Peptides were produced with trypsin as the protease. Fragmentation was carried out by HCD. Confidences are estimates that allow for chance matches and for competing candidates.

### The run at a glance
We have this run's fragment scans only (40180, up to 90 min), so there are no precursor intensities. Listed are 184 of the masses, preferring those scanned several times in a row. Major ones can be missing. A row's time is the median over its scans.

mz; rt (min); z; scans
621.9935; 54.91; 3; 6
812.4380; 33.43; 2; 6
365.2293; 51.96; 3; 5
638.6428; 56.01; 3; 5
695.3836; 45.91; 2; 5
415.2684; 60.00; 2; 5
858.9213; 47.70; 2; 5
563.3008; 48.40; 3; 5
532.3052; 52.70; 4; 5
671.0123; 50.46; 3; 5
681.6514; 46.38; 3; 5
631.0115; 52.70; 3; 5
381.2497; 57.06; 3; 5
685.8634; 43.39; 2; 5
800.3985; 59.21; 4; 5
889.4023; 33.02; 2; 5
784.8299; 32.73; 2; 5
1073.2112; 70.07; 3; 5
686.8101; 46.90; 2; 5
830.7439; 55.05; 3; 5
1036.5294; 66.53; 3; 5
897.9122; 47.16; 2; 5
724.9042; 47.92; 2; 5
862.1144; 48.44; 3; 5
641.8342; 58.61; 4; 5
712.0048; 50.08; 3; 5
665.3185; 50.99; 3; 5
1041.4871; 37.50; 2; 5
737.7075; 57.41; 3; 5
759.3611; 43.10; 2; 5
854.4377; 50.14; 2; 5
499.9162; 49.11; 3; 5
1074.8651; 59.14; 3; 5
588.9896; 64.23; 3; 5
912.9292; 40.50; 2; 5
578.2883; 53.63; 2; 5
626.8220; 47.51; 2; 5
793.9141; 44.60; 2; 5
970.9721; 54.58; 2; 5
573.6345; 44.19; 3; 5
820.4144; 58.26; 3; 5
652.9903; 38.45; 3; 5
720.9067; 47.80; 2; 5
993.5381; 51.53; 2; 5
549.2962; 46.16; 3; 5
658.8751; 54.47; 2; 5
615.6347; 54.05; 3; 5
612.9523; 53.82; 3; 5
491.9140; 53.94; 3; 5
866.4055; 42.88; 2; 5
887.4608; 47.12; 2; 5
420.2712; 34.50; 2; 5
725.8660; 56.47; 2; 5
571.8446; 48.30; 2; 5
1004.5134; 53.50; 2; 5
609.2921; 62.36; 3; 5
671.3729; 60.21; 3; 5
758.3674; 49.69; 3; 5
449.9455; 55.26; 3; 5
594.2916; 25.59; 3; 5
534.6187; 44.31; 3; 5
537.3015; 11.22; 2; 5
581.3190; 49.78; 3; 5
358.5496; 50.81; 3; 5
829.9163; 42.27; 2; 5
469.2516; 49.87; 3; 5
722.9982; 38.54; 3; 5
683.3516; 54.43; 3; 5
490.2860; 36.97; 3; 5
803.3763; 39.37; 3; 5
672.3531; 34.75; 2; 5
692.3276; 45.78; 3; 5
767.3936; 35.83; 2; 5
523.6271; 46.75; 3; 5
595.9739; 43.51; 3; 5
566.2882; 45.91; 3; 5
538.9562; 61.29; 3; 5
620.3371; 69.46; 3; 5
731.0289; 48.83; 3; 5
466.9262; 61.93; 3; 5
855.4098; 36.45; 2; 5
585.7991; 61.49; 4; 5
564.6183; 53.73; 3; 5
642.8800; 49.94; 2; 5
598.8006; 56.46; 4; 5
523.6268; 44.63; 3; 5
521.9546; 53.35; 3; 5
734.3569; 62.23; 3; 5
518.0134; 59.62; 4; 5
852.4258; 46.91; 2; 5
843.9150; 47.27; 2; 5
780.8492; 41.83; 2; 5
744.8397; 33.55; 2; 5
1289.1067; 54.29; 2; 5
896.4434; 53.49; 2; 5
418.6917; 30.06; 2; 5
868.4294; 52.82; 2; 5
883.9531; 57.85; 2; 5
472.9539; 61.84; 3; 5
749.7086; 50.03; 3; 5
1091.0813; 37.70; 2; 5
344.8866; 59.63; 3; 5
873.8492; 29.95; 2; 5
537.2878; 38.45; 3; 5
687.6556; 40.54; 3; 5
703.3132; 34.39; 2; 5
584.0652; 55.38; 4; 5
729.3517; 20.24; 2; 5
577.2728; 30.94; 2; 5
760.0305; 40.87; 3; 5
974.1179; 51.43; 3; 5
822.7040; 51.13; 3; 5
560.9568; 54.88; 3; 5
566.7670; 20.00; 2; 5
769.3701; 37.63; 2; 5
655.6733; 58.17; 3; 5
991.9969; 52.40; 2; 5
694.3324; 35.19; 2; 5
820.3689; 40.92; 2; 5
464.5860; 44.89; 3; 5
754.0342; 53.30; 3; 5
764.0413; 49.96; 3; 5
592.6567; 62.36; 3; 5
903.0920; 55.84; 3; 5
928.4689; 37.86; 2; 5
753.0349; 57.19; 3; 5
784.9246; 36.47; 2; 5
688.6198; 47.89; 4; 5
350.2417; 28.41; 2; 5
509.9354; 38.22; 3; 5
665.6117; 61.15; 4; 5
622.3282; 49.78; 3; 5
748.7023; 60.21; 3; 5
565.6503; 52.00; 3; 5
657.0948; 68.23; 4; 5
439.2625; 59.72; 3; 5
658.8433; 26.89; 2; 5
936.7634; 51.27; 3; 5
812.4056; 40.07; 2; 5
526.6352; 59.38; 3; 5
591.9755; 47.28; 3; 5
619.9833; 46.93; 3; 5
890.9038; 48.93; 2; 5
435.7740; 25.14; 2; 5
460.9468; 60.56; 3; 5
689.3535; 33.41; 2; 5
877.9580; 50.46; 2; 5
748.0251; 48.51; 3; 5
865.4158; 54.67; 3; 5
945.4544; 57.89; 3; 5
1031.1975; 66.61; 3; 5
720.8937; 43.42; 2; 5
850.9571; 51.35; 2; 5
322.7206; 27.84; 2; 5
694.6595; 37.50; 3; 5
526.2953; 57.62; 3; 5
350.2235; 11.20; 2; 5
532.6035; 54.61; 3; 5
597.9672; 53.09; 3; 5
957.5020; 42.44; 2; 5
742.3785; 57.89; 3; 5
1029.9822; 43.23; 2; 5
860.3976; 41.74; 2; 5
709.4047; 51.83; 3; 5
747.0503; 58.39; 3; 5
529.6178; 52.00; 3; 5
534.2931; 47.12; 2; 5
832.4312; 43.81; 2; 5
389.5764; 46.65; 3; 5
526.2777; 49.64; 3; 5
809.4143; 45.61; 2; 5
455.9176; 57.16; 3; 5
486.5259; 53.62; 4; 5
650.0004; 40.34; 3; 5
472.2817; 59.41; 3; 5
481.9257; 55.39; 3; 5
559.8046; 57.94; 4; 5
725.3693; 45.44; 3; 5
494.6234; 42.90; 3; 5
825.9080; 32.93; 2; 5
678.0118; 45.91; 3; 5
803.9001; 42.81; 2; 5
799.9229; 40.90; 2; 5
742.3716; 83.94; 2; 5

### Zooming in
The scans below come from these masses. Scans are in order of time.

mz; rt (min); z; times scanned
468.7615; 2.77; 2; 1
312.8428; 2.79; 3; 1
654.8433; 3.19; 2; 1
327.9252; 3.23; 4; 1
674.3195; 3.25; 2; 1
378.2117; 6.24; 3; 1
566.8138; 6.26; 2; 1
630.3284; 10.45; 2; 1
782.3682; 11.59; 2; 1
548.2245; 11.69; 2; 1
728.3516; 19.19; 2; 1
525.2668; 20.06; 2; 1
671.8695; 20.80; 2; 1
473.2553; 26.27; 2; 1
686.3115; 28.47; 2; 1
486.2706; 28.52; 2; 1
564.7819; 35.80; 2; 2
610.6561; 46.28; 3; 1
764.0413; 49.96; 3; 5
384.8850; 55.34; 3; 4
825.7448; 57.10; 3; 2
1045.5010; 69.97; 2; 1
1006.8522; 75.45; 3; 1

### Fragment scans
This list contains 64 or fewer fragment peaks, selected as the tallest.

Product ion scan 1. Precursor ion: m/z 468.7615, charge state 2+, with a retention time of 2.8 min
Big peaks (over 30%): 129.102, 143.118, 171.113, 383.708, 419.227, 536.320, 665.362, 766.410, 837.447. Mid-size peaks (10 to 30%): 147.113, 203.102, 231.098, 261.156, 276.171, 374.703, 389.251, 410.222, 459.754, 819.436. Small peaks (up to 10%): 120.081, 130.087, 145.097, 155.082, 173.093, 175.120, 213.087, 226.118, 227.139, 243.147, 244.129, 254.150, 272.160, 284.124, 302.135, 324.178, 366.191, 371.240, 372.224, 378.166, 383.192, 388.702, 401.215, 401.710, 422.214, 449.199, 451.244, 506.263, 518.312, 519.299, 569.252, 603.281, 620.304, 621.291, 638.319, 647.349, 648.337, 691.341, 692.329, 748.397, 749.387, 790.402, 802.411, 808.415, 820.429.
Potential peptides:
- VATEFKNK, probability 0.99
Interpreted peaks:
y6	766.410
a2	143.118
b2	171.113
y7	837.447
y1-H2O	129.102
y4	536.320
y6++	383.708
y7++	419.227
y5	665.362
parent-H2O++	459.754
y7-H2O++	410.222
y2	261.156
int FK	276.171
int TE	231.098
y6-H2O++	374.703
y3	389.251
y7-H2O	819.436
int TE-CO	203.102
y1	147.113
y1-NH3	130.087
int AT	173.093
int AT-CO	145.097
b3	272.160
y6-NH3	749.387
y5-H2O	647.349
y6-H2O	748.397
int TEF	378.166
int TE-H2O	213.087
y4-H2O	518.312
b3-H2O	254.150
int ATE	302.135
y5-H2O++	324.178
y2-H2O	243.147
int TEFK	506.263
y3-NH3	372.224
int ATE-H2O	284.124
b4-H2O	383.192
immonium F	120.081
y2-NH3	244.129
int AT-H2O	155.082
y5-NH3	648.337
y3-H2O	371.240

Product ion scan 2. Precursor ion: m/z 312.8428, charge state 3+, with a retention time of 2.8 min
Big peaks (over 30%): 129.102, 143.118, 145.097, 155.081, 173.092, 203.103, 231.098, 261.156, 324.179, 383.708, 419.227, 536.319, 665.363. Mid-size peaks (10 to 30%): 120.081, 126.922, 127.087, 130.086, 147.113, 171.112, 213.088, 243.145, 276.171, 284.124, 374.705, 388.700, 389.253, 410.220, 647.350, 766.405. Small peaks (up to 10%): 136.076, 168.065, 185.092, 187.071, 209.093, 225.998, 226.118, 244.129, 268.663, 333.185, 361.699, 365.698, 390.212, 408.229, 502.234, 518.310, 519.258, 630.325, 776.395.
Same neutral mass as scan 1, in a different charge state and at about the same time. Recurring here: scan 1's y1, y2, y3, y4, y5, y6, y6++ and y7++.
Potential peptides:
- VATEFKNK, probability 0.99
Interpreted peaks:
y1-H2O	129.102
y4	536.319
y6++	383.708
y5	665.363
int AT-CO	145.097
y2	261.156
y7++	419.227
int AT	173.092
int TE-CO	203.103
a2	143.118
y5-H2O++	324.179
int TE	231.098
int AT-H2O	155.081
y3	389.253
int FK	276.171
y5-H2O	647.350
y1-NH3	130.086
immonium F	120.081
y1	147.113
y7-H2O++	410.220
y6	766.405
y6-H2O++	374.705
b2	171.112
y2-H2O	243.145
int TE-H2O	213.088
y2-NH3	244.129
y4-H2O	518.310
y4++	268.663
int EFKN	519.258
int FKN	390.212
y5++	333.185

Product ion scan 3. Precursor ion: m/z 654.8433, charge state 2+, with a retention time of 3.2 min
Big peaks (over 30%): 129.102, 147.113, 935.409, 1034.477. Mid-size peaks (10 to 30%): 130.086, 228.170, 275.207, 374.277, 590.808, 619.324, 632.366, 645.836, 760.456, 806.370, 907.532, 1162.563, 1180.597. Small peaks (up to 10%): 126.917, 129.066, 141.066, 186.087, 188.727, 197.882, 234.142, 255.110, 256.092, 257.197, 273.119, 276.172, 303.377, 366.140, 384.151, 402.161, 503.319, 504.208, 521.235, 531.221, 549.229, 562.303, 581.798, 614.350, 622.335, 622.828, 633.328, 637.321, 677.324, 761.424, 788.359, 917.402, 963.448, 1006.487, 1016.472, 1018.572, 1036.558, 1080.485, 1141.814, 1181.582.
Potential peptides:
- AGGSEFKEEVKK, probability 0.99
Interpreted peaks:
y1-H2O	129.102
b10	1034.477
y1	147.113
b9	935.409
y10++	590.808
y11++	619.324
y7	907.532
parent-H2O++	645.836
y1-NH3	130.086
y2	275.207
y6	760.456
b11	1162.563
b8	806.370
y5	632.366
int VK	228.170
y3	374.277
b5-H2O	384.151
y8	1036.558
y4	503.319
a10	1006.487
y9++	562.303
b6-H2O	531.221
b10-H2O	1016.472
y2-H2O	257.197
b8-H2O	788.359
y5-H2O	614.350
b3	186.087
b5	402.161
b7	677.324
b6	549.229
int FK	276.172
b2	129.066
a6	521.235
b4	273.119
b9-H2O	917.402
b4-H2O	255.110

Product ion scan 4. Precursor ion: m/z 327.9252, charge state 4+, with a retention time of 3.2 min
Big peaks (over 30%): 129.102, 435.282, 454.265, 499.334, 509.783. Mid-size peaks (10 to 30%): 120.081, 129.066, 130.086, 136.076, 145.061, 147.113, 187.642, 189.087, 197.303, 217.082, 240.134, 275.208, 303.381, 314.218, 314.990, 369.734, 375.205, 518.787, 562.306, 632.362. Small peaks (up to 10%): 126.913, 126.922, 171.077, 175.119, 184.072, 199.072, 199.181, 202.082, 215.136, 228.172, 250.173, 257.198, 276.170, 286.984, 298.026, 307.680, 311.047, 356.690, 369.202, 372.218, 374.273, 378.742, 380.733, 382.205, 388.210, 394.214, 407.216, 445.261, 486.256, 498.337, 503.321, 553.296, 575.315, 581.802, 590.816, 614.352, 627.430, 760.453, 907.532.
Same neutral mass as scan 3, at another charge and at about the same time. Shared peaks include scan 3's y2, y3, y4, y5, y6, y7, y9++ and y10++.
Potential peptides:
- AGGSEFKEEVKK, probability 0.99
Interpreted peaks:
y1-H2O	129.102
y7++	454.265
y8-H2O++	509.783
y9++	562.306
y1	147.113
y5	632.362
y1-NH3	130.086
y8++	518.787
int SE	217.082
immonium F	120.081
y2	275.208
y9+++	375.205
y3++	187.642
int SE-CO	189.087
int GS	145.061
b2	129.066
y6++	380.733
int FK	276.170
y10+++	394.214
y10++	590.816
y7-H2O++	445.261
y5-H2O	614.352
int SE-H2O	199.072
y6	760.453
y9-H2O++	553.296
y4	503.321
int GGS	202.082
int VK	228.172
y5-H2O++	307.680
b11++	581.802
y3	374.273
y7	907.532
int KEEV	486.256
y2-H2O	257.198
int GGS-H2O	184.072
y6-NH3++	372.218

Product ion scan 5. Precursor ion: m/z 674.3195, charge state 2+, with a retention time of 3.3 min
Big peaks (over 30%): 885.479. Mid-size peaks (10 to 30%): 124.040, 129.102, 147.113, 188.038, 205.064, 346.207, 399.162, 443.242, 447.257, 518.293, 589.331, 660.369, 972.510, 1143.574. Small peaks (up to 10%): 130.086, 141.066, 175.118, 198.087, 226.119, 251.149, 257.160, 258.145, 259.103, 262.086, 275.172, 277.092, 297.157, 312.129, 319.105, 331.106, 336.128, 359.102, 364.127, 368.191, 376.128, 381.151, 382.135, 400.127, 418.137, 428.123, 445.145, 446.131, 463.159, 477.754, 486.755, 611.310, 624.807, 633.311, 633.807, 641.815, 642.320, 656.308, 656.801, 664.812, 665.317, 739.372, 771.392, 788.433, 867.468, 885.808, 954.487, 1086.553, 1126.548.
Potential peptides:
- GM[+15.9949]GNSPQAAATAQK, probability 0.99
Interpreted peaks:
y9	885.479
y10	972.510
y12	1143.574
y9++	443.242
b2	205.064
y7	660.369
y6	589.331
y5	518.293
y4	447.257
y1-H2O	129.102
y1	147.113
b5-CH4SO	399.162
y3	346.207
b5	463.159
parent-CH4SO++	642.320
parent-H2O++	665.317
y8	788.433
y10-H2O++	477.754
b3	262.086
y2-NH3	258.145
b2-CH4SO	141.066
int PQ	226.119
b5-NH3	446.131
y12-NH3	1126.548
y11	1086.553
y2	275.172
y1-NH3	130.086
int GNS	259.103
int PQA	297.157
b4	376.128
y9-H2O	867.468
y8-NH3	771.392
int PQAA	368.191
y10++	486.755
b4-CH4SO	312.129
y2-H2O	257.160
int M[+15.9949]GN	319.105
b4-NH3	359.102
b3-CH4SO	198.087

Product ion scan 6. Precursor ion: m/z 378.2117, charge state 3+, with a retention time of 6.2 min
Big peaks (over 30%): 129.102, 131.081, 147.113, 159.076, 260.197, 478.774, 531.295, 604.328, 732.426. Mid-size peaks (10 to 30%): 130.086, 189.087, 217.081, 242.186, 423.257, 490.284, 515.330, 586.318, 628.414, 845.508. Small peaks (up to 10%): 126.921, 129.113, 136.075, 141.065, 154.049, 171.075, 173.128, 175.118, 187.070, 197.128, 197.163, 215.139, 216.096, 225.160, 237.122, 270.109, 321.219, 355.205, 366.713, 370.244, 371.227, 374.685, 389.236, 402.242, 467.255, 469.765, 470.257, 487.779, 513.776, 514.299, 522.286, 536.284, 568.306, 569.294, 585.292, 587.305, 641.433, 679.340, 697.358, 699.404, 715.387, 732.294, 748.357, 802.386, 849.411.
Potential peptides:
- ASELKNTELK, probability 0.99
Interpreted peaks:
y1-H2O	129.102
y9++	531.295
y1	147.113
y2	260.197
b2	159.076
y8-H2O++	478.774
y5	604.328
a2	131.081
y6	732.426
int SE	217.081
y1-NH3	130.086
y7++	423.257
y7	845.508
int SE-CO	189.087
y2-H2O	242.186
y5-H2O	586.318
y4	490.284
y6++	366.713
b2-H2O	141.065
y5-NH3	587.305
y9-H2O++	522.286
int NT	216.096
y3-H2O	371.227
b3-H2O	270.109
y3	389.236
y8++	487.779

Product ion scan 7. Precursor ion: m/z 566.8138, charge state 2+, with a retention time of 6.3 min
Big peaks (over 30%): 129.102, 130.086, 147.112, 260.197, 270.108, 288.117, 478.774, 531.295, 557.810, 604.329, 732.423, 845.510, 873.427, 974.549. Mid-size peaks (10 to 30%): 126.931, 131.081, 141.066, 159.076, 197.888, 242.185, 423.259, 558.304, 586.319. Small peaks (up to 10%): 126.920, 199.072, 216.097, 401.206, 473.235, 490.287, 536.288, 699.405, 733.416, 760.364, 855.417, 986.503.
The same neutral mass as scan 6, at another charge and at about the same time. Recurring here: scan 6's y1, y2, y4, y5, y6, y7, y7++ and y9++.
Potential peptides:
- ASELKNTELK, probability 0.99
Interpreted peaks:
y1-H2O	129.102
y2	260.197
y1	147.112
y6	732.423
b3-H2O	270.108
y7	845.510
y9++	531.295
y5	604.329
b3	288.117
b8	873.427
parent-H2O++	557.810
y8	974.549
y8-H2O++	478.774
y1-NH3	130.086
y5-H2O	586.319
b2	159.076
b2-H2O	141.066
a2	131.081
y2-H2O	242.185
y7++	423.259
parent-NH3++	558.304
b9	986.503
int NT	216.097
y4	490.287
b4	401.206
b8-H2O	855.417
int KNTE	473.235

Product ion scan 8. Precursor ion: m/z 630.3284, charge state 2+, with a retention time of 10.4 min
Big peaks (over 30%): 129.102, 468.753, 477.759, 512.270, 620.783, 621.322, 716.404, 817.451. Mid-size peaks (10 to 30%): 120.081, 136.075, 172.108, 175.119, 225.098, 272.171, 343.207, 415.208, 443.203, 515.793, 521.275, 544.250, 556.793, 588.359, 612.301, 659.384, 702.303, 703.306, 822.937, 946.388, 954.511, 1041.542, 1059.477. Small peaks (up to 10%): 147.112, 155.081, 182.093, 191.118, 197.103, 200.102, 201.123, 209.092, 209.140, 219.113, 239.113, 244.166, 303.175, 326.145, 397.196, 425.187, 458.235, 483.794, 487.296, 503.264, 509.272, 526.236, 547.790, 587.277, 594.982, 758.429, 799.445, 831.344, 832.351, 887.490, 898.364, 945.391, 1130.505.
Potential peptides: no reliable match

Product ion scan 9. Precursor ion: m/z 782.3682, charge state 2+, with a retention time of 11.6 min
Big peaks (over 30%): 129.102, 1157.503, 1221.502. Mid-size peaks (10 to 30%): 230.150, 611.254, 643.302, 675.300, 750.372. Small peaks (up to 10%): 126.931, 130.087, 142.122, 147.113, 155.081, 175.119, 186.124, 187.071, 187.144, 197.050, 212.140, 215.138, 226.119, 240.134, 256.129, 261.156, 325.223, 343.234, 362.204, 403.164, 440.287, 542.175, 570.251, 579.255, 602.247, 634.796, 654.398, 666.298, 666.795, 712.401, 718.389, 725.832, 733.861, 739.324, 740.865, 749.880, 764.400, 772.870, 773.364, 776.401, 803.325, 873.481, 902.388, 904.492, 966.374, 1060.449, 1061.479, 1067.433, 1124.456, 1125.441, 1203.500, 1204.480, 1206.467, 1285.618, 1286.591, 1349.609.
Potential peptides:
- ITKPGTYC[+57.0215]YM[+15.9949]GTR, probability 0.99
Interpreted peaks:
y10	1221.502
y10-CH4SO	1157.503
y10++	611.254
y11++	675.300
y11-CH4SO++	643.302
parent-CH4SO++	750.372
y9	1124.456
parent-H2O++	773.364
y10-CH4SO++	579.255
b2	215.138
a2	187.144
y7	966.374
y10-H2O++	602.247
y9-CH4SO	1060.449
y6	803.325
y8	1067.433
y10-H2O	1203.500
y12++	725.832
y11-NH3++	666.795
y1	175.119
y11	1349.609
y10-NH3	1204.480
y7-CH4SO	902.388
y6-CH4SO	739.324
b3-H2O	325.223
y11-H2O++	666.298
b3	343.234
int PGT	256.129
b4	440.287

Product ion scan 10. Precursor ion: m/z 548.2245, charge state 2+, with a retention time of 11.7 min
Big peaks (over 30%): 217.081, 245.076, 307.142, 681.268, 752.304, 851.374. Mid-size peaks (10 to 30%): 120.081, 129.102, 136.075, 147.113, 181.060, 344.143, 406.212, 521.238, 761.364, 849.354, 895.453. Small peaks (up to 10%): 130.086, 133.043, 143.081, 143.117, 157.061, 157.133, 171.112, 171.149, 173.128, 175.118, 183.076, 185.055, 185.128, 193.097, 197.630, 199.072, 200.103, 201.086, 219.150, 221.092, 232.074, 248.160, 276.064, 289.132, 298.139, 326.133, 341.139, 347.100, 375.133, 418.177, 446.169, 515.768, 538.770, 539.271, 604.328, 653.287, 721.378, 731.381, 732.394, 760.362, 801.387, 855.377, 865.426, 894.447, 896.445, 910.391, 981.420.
Potential peptides:
- DEVAC[+57.0215]DVC[+57.0215]K, probability 0.99
Interpreted peaks:
b2	245.076
y6	752.304
a2	217.081
y7	851.374
y5	681.268
y2	307.142
y1-H2O	129.102
y4	521.238
b3	344.143
y1	147.113
y3	406.212
int VAC[+57.0215]D	446.169
y1-NH3	130.086
int AC[+57.0215]D	347.100
int C[+57.0215]DV	375.133
int VA-CO	143.117
int VA	171.112
immonium C(cam)	133.043
int C[+57.0215]D	276.064
y2-H2O	289.132
int AC[+57.0215]	232.074
y5++	341.139
b3-H2O	326.133

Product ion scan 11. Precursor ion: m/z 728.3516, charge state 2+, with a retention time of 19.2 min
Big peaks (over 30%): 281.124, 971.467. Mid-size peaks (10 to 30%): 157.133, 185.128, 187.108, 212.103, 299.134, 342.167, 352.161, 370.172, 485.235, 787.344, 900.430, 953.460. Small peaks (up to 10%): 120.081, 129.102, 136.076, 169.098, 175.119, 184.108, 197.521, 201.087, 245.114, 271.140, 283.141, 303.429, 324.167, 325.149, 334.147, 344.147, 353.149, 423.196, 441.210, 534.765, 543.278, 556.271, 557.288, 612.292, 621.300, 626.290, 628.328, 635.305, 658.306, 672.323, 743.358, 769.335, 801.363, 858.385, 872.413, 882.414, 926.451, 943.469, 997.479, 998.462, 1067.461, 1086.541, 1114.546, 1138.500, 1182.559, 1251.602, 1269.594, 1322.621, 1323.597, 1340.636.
Potential peptides:
- LAEDKDEVAPNSAP, probability 0.99
Interpreted peaks:
b9	971.467
int PNS-H2O	281.124
int PN	212.103
b8	900.430
y4-H2O	370.172
int PNS	299.134
y5	485.235
b2	185.128
y2	187.108
b9-H2O	953.460
a2	157.133
b13	1340.636
b7	801.363
b12++	635.305
b12-H2O++	626.290
y6	556.271
a9	943.469
b6	672.323
b5	557.288
b12	1269.594
b8-H2O	882.414
int APN	283.141
int PN-CO	184.108
int AE	201.087
b11	1182.559
b13-H2O	1322.621
b13-NH3	1323.597
int DEV	344.147
y2-H2O	169.098
b10++	534.765

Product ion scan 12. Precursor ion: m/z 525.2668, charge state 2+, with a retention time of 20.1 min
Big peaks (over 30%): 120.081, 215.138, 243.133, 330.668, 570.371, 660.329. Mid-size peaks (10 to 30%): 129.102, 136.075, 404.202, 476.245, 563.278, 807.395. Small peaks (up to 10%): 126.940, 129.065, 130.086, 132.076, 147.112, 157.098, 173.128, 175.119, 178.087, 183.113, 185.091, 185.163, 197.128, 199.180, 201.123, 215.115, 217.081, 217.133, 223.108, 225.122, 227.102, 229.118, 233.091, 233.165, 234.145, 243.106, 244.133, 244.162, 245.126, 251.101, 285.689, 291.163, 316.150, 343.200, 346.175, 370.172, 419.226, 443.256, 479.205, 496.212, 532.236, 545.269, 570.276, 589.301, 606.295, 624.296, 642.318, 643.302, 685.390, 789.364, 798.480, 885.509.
Potential peptides:
- ELFPSGQGSK, probability 0.99
Interpreted peaks:
y7	660.329
immonium F	120.081
y7++	330.668
a2	215.138
b2	243.133
y6	563.278
y8	807.395
y1-H2O	129.102
y5	476.245
y8++	404.202
b2-H2O	225.122
y7-H2O	642.318
y1	147.112
int PS	185.091
y1-NH3	130.086
int PSGQ	370.172
int PS-CO	157.098
y3	291.163
int GQG	243.106
int FP	245.126
int FP-CO	217.133
y6-H2O	545.269
y4	419.226
y2	234.145
y7-NH3	643.302

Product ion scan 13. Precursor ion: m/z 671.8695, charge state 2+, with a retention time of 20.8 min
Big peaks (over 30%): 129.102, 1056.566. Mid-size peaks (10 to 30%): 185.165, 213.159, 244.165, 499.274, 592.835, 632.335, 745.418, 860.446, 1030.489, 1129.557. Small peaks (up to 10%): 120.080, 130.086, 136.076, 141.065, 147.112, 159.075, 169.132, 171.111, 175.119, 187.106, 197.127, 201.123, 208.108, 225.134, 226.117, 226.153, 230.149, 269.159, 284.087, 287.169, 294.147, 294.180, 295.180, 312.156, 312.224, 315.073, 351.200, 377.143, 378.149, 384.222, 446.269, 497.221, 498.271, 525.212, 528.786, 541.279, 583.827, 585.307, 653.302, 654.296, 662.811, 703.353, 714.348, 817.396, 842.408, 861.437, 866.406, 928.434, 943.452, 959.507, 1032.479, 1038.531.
Potential peptides:
- GTKPVDLGEGITR, probability 0.99
Interpreted peaks:
y10	1056.566
y7	745.418
y8	860.446
y11++	592.835
y6	632.335
y10++	528.786
y1	175.119
b3-H2O	269.159
y9	959.507
y4	446.269
int PVD	312.156
b2	159.075
b2-H2O	141.065
b4	384.222
b3	287.169
y11-H2O++	583.827

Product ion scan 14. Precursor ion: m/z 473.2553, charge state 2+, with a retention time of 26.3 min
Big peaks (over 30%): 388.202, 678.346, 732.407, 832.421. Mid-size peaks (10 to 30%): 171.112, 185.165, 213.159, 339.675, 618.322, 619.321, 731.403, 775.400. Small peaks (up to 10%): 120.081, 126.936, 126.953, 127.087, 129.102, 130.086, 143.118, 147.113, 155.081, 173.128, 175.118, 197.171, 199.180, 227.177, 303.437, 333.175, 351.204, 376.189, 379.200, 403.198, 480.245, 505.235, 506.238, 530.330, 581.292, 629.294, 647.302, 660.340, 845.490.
Potential peptides:
- LGPPTFGEK, probability 0.99
Interpreted peaks:
y7++	388.202
y6	678.346
y8	832.421
y7	775.400
b2	171.112
y6++	339.675
int GP-CO	127.087
y5	581.292
y1	147.113
y1-H2O	129.102
int PPTFGE	629.294
a2	143.118
y6-H2O	660.340
immonium F	120.081
y3	333.175
int GP	155.081
y7-H2O++	379.200
y1-NH3	130.086
int PTFG	403.198
y4	480.245

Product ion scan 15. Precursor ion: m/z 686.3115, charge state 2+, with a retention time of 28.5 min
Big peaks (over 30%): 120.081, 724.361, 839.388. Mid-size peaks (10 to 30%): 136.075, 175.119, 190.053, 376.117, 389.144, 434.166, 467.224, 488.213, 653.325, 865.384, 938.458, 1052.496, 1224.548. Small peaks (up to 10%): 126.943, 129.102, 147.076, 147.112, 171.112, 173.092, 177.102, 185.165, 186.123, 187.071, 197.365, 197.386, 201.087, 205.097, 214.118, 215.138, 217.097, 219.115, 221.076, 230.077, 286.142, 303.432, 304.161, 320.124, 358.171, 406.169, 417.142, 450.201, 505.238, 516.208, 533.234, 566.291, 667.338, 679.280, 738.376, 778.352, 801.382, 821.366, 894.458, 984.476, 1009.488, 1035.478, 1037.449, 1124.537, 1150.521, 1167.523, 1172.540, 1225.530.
Potential peptides:
- FGDNVDASVYER, probability 0.99
Interpreted peaks:
y7	839.388
y6	724.361
immonium F	120.081
y5	653.325
y8	938.458
y1	175.119
immonium Y	136.075
b4	434.166
y9	1052.496
y3	467.224
y11	1224.548
b3	320.124
y4	566.291
b2	205.097
b4-NH3	417.142
a5	505.238
b5-NH3	516.208
y10	1167.523
b5	533.234
y2	304.161
int DN	230.077
y9-NH3	1035.478
a2	177.102
y3-NH3	450.201
a4	406.169
int DA	187.071
int NV	214.118
int NV-CO	186.123

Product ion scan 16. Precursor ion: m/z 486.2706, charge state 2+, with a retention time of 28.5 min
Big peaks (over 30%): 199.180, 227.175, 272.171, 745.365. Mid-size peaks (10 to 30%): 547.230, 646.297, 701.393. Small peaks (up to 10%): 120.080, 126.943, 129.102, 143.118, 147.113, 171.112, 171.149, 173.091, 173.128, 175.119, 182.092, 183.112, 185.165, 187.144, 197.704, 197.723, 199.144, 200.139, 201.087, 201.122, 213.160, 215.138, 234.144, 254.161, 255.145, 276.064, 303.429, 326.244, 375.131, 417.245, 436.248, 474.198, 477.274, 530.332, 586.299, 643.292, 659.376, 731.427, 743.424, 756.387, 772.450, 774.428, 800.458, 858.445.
Potential peptides:
- LLVVC[+57.0215]DPR, probability 0.99
Interpreted peaks:
y2	272.171
a2	199.180
y6	745.365
b2	227.175
y5	646.297
y4	547.230
y1	175.119
b3	326.244
int VV-CO	171.149
y7	858.445
int VV	199.144
int LV-CO	185.165
y2-NH3	255.145
int C[+57.0215]D	276.064
int VC[+57.0215]D	375.131
int VVC[+57.0215]D	474.198
int LV	213.160
y2-H2O	254.161

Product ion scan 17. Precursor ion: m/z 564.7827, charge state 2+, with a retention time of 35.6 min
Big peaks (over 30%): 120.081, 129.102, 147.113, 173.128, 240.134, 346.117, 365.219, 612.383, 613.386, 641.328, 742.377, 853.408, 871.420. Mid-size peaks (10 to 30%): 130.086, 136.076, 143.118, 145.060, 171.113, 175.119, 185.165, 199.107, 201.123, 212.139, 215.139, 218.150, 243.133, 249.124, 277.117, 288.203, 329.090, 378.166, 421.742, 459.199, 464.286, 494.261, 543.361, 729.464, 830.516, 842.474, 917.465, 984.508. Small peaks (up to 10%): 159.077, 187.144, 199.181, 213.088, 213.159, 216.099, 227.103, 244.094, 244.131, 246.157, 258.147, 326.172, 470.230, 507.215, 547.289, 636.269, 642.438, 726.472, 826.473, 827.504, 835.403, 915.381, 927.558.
Potential peptides:
- GSIETFEFAK, probability 0.99
Interpreted peaks:
y7	871.420
y6	742.377
immonium F	120.081
b3-H2O	240.134
y7-H2O	853.408
y1-H2O	129.102
y3	365.219
y5	641.328
y1	147.113
int IE-CO	215.139
int IE	243.133
int FE	277.117
y4	494.261
y2	218.150
y2-NH3	201.123
y1-NH3	130.086
y8	984.508
int ETF	378.166
int TF	249.124
b2	145.060
b3	258.147
b5-H2O	470.230

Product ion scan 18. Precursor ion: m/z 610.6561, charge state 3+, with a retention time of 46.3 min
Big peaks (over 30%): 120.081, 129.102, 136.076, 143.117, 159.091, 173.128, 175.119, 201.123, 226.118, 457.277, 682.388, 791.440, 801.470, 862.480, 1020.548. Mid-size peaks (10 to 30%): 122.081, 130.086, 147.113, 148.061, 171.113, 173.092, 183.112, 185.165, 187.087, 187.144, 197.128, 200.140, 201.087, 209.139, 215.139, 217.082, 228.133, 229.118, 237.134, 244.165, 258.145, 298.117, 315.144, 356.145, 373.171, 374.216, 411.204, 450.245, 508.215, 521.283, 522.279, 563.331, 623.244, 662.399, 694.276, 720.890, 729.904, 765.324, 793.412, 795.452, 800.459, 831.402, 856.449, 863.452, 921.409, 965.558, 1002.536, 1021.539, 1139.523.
Potential peptides:
- LEDKPVIIGVAADSGC[+57.0215]GK with an M+1 precursor, probability 0.98
Interpreted peaks:
y1-H2O	129.102
b6	682.388
y1	147.113
a2	215.139
y7	694.276
y8	765.324
y1-NH3	130.086
y5	508.215
b7	795.452
y6	623.244
b9	965.558
y10	921.409

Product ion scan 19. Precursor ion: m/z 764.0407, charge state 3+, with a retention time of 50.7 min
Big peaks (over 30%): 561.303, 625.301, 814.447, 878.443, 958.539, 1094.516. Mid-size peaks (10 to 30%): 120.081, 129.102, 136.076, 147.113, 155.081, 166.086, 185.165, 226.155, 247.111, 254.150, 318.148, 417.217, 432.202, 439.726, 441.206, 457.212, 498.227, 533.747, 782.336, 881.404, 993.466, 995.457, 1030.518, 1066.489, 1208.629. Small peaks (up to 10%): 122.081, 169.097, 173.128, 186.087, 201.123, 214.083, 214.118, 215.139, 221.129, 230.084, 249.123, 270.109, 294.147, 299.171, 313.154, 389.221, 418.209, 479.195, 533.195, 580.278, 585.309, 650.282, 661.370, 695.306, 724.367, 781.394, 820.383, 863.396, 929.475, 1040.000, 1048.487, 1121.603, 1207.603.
Potential peptides: unknown

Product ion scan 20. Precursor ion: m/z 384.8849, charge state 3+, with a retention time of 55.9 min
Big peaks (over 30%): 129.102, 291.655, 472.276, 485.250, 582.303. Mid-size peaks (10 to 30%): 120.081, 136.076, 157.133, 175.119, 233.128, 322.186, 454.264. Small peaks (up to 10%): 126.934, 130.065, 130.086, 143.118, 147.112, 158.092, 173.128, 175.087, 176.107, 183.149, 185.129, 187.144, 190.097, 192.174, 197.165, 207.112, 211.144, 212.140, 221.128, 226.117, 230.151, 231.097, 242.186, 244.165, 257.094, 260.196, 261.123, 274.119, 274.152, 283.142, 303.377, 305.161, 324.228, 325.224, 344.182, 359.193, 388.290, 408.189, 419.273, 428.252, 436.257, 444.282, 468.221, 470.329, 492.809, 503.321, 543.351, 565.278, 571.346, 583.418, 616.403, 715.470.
Potential peptides:
- KTELVPYFR, probability 0.99
Interpreted peaks:
y4	582.303
y4++	291.655
b4	472.276
y3	485.250
immonium Y	136.076
y1	175.119
immonium F	120.081
y2	322.186
b4-H2O	454.264
int PY-CO	233.128
a4	444.282
int TE	231.097
int TEL	344.182
b3	359.193
b5	571.346
y2-NH3	305.161
y4-NH3	565.278
int PY	261.123
b2	230.151
a5	543.351
y1-NH3	158.092
y4-NH3++	283.142
y3-NH3	468.221
b2-H2O	212.140
int PYF	408.189

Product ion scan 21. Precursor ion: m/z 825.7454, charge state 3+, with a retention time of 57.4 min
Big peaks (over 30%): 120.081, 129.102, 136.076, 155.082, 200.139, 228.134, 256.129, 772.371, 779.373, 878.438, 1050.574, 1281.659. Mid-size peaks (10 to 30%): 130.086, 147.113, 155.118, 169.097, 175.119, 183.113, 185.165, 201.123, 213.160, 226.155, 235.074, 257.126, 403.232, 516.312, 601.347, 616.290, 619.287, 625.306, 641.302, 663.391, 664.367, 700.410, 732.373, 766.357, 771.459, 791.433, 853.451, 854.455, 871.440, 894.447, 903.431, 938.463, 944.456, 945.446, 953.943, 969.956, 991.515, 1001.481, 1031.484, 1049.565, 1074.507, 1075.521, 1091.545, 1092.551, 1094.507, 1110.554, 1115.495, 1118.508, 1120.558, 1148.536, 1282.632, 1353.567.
Potential peptides:
- PGTPAIGIDLGTTYSC[+57.0215]VGVM[+15.9949]QHGK, probability 0.90
Interpreted peaks:
immonium Y	136.076
y1-H2O	129.102
y7	772.371
b2	155.082
a3	228.134
b3	256.129
y1	147.113
y10	1118.508
y21++	1110.554
y9	1031.484
y8	871.440
y18++	969.956
y1-NH3	130.086
y11++	641.302
y5	616.290

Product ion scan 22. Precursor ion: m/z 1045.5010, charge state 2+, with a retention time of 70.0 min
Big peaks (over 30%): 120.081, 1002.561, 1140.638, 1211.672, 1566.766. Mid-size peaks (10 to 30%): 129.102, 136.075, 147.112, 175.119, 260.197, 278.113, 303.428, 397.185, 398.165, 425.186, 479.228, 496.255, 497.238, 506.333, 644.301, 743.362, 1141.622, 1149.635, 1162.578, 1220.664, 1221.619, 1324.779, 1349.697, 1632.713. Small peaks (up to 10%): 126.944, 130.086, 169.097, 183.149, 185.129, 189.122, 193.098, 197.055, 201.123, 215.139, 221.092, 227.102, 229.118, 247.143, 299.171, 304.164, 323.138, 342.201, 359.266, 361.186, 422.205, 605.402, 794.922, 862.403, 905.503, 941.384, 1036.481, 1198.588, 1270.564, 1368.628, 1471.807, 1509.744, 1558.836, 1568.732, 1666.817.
Potential peptides:
- GYGFVGC[+57.0215]EAFPGQDVFVLK, probability 0.90
Interpreted peaks:
y9	1002.561
y14	1566.766
immonium F	120.081
y10	1149.635
b3	278.113
a4	397.185
y1-H2O	129.102
immonium Y	136.075
int PGQD	398.165
int PGQDVF	644.301
y11	1220.664
b4	425.186
y4	506.333
int PGQDV	497.238
y1	147.112
y2	260.197
y12	1349.697
b2	221.092
y1-NH3	130.086
y8	905.503
a2	193.098
y13	1509.744
int GFVG	361.186
y5	605.402
y3	359.266
b9	941.384
int GFV	304.164
int FV	247.143

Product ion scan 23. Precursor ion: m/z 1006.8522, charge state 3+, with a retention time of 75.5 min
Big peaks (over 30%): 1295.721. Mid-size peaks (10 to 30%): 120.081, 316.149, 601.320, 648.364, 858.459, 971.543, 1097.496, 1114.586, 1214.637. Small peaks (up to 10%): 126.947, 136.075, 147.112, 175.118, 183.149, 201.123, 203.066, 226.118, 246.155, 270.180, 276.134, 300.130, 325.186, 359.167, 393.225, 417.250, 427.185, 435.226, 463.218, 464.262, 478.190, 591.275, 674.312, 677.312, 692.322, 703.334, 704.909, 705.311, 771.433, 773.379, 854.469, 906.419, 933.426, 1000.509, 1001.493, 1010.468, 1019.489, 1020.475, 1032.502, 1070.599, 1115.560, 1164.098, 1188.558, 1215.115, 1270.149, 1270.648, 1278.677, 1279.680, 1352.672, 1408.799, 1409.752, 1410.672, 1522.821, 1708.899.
Potential peptides:
- SDIFQTVDLYEGQNIPQVISGLHAFAR, probability 0.99
Interpreted peaks:
y12	1295.721
y12++	648.364
b3	316.149
y8	858.459
y9	971.543
immonium F	120.081
y22++	1214.637
y5	601.320
y20++	1114.586
int PQ	226.118
int FQ	276.134
immonium Y	136.075
y7	771.433
y1	175.118
y10	1070.599
b6-H2O	674.312
int NIP	325.186
b9-H2O	1001.493
y18++	1000.509
y23-NH3++ isotope	1270.648
y14	1522.821
b7-H2O	773.379
b4	463.218
b6	692.322
b2	203.066
y21++	1164.098
b8	906.419
y16++	854.469
y3	393.225
b5	591.275
int GQN	300.130
y23++	1278.677
y13	1408.799
int YEGQ	478.190
y4	464.262
a4	435.226
y13++	704.909
int TV	201.123
b9	1019.489
y2	246.155
y23-NH3++	1270.149

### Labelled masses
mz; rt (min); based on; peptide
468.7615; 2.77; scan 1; VATEFKNK
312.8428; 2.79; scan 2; VATEFKNK
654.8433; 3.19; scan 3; AGGSEFKEEVKK
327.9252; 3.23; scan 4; AGGSEFKEEVKK
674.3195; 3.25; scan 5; GM[+15.9949]GNSPQAAATAQK
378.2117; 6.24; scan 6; ASELKNTELK
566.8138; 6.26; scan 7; ASELKNTELK
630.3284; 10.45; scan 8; unknown
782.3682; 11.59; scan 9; ITKPGTYC[+57.0215]YM[+15.9949]GTR
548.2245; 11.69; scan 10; DEVAC[+57.0215]DVC[+57.0215]K
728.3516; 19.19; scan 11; LAEDKDEVAPNSAP
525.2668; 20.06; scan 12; ELFPSGQGSK
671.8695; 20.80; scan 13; GTKPVDLGEGITR
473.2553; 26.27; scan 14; LGPPTFGEK
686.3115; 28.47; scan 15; FGDNVDASVYER
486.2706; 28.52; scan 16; LLVVC[+57.0215]DPR
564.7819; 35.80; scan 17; GSIETFEFAK
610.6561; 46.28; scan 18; LEDKPVIIGVAADSGC[+57.0215]GK with an M+1 precursor
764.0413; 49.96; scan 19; unknown
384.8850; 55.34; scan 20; KTELVPYFR
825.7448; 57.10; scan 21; PGTPAIGIDLGTTYSC[+57.0215]VGVM[+15.9949]QHGK
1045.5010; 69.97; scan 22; GYGFVGC[+57.0215]EAFPGQDVFVLK
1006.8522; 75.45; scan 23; SDIFQTVDLYEGQNIPQVISGLHAFAR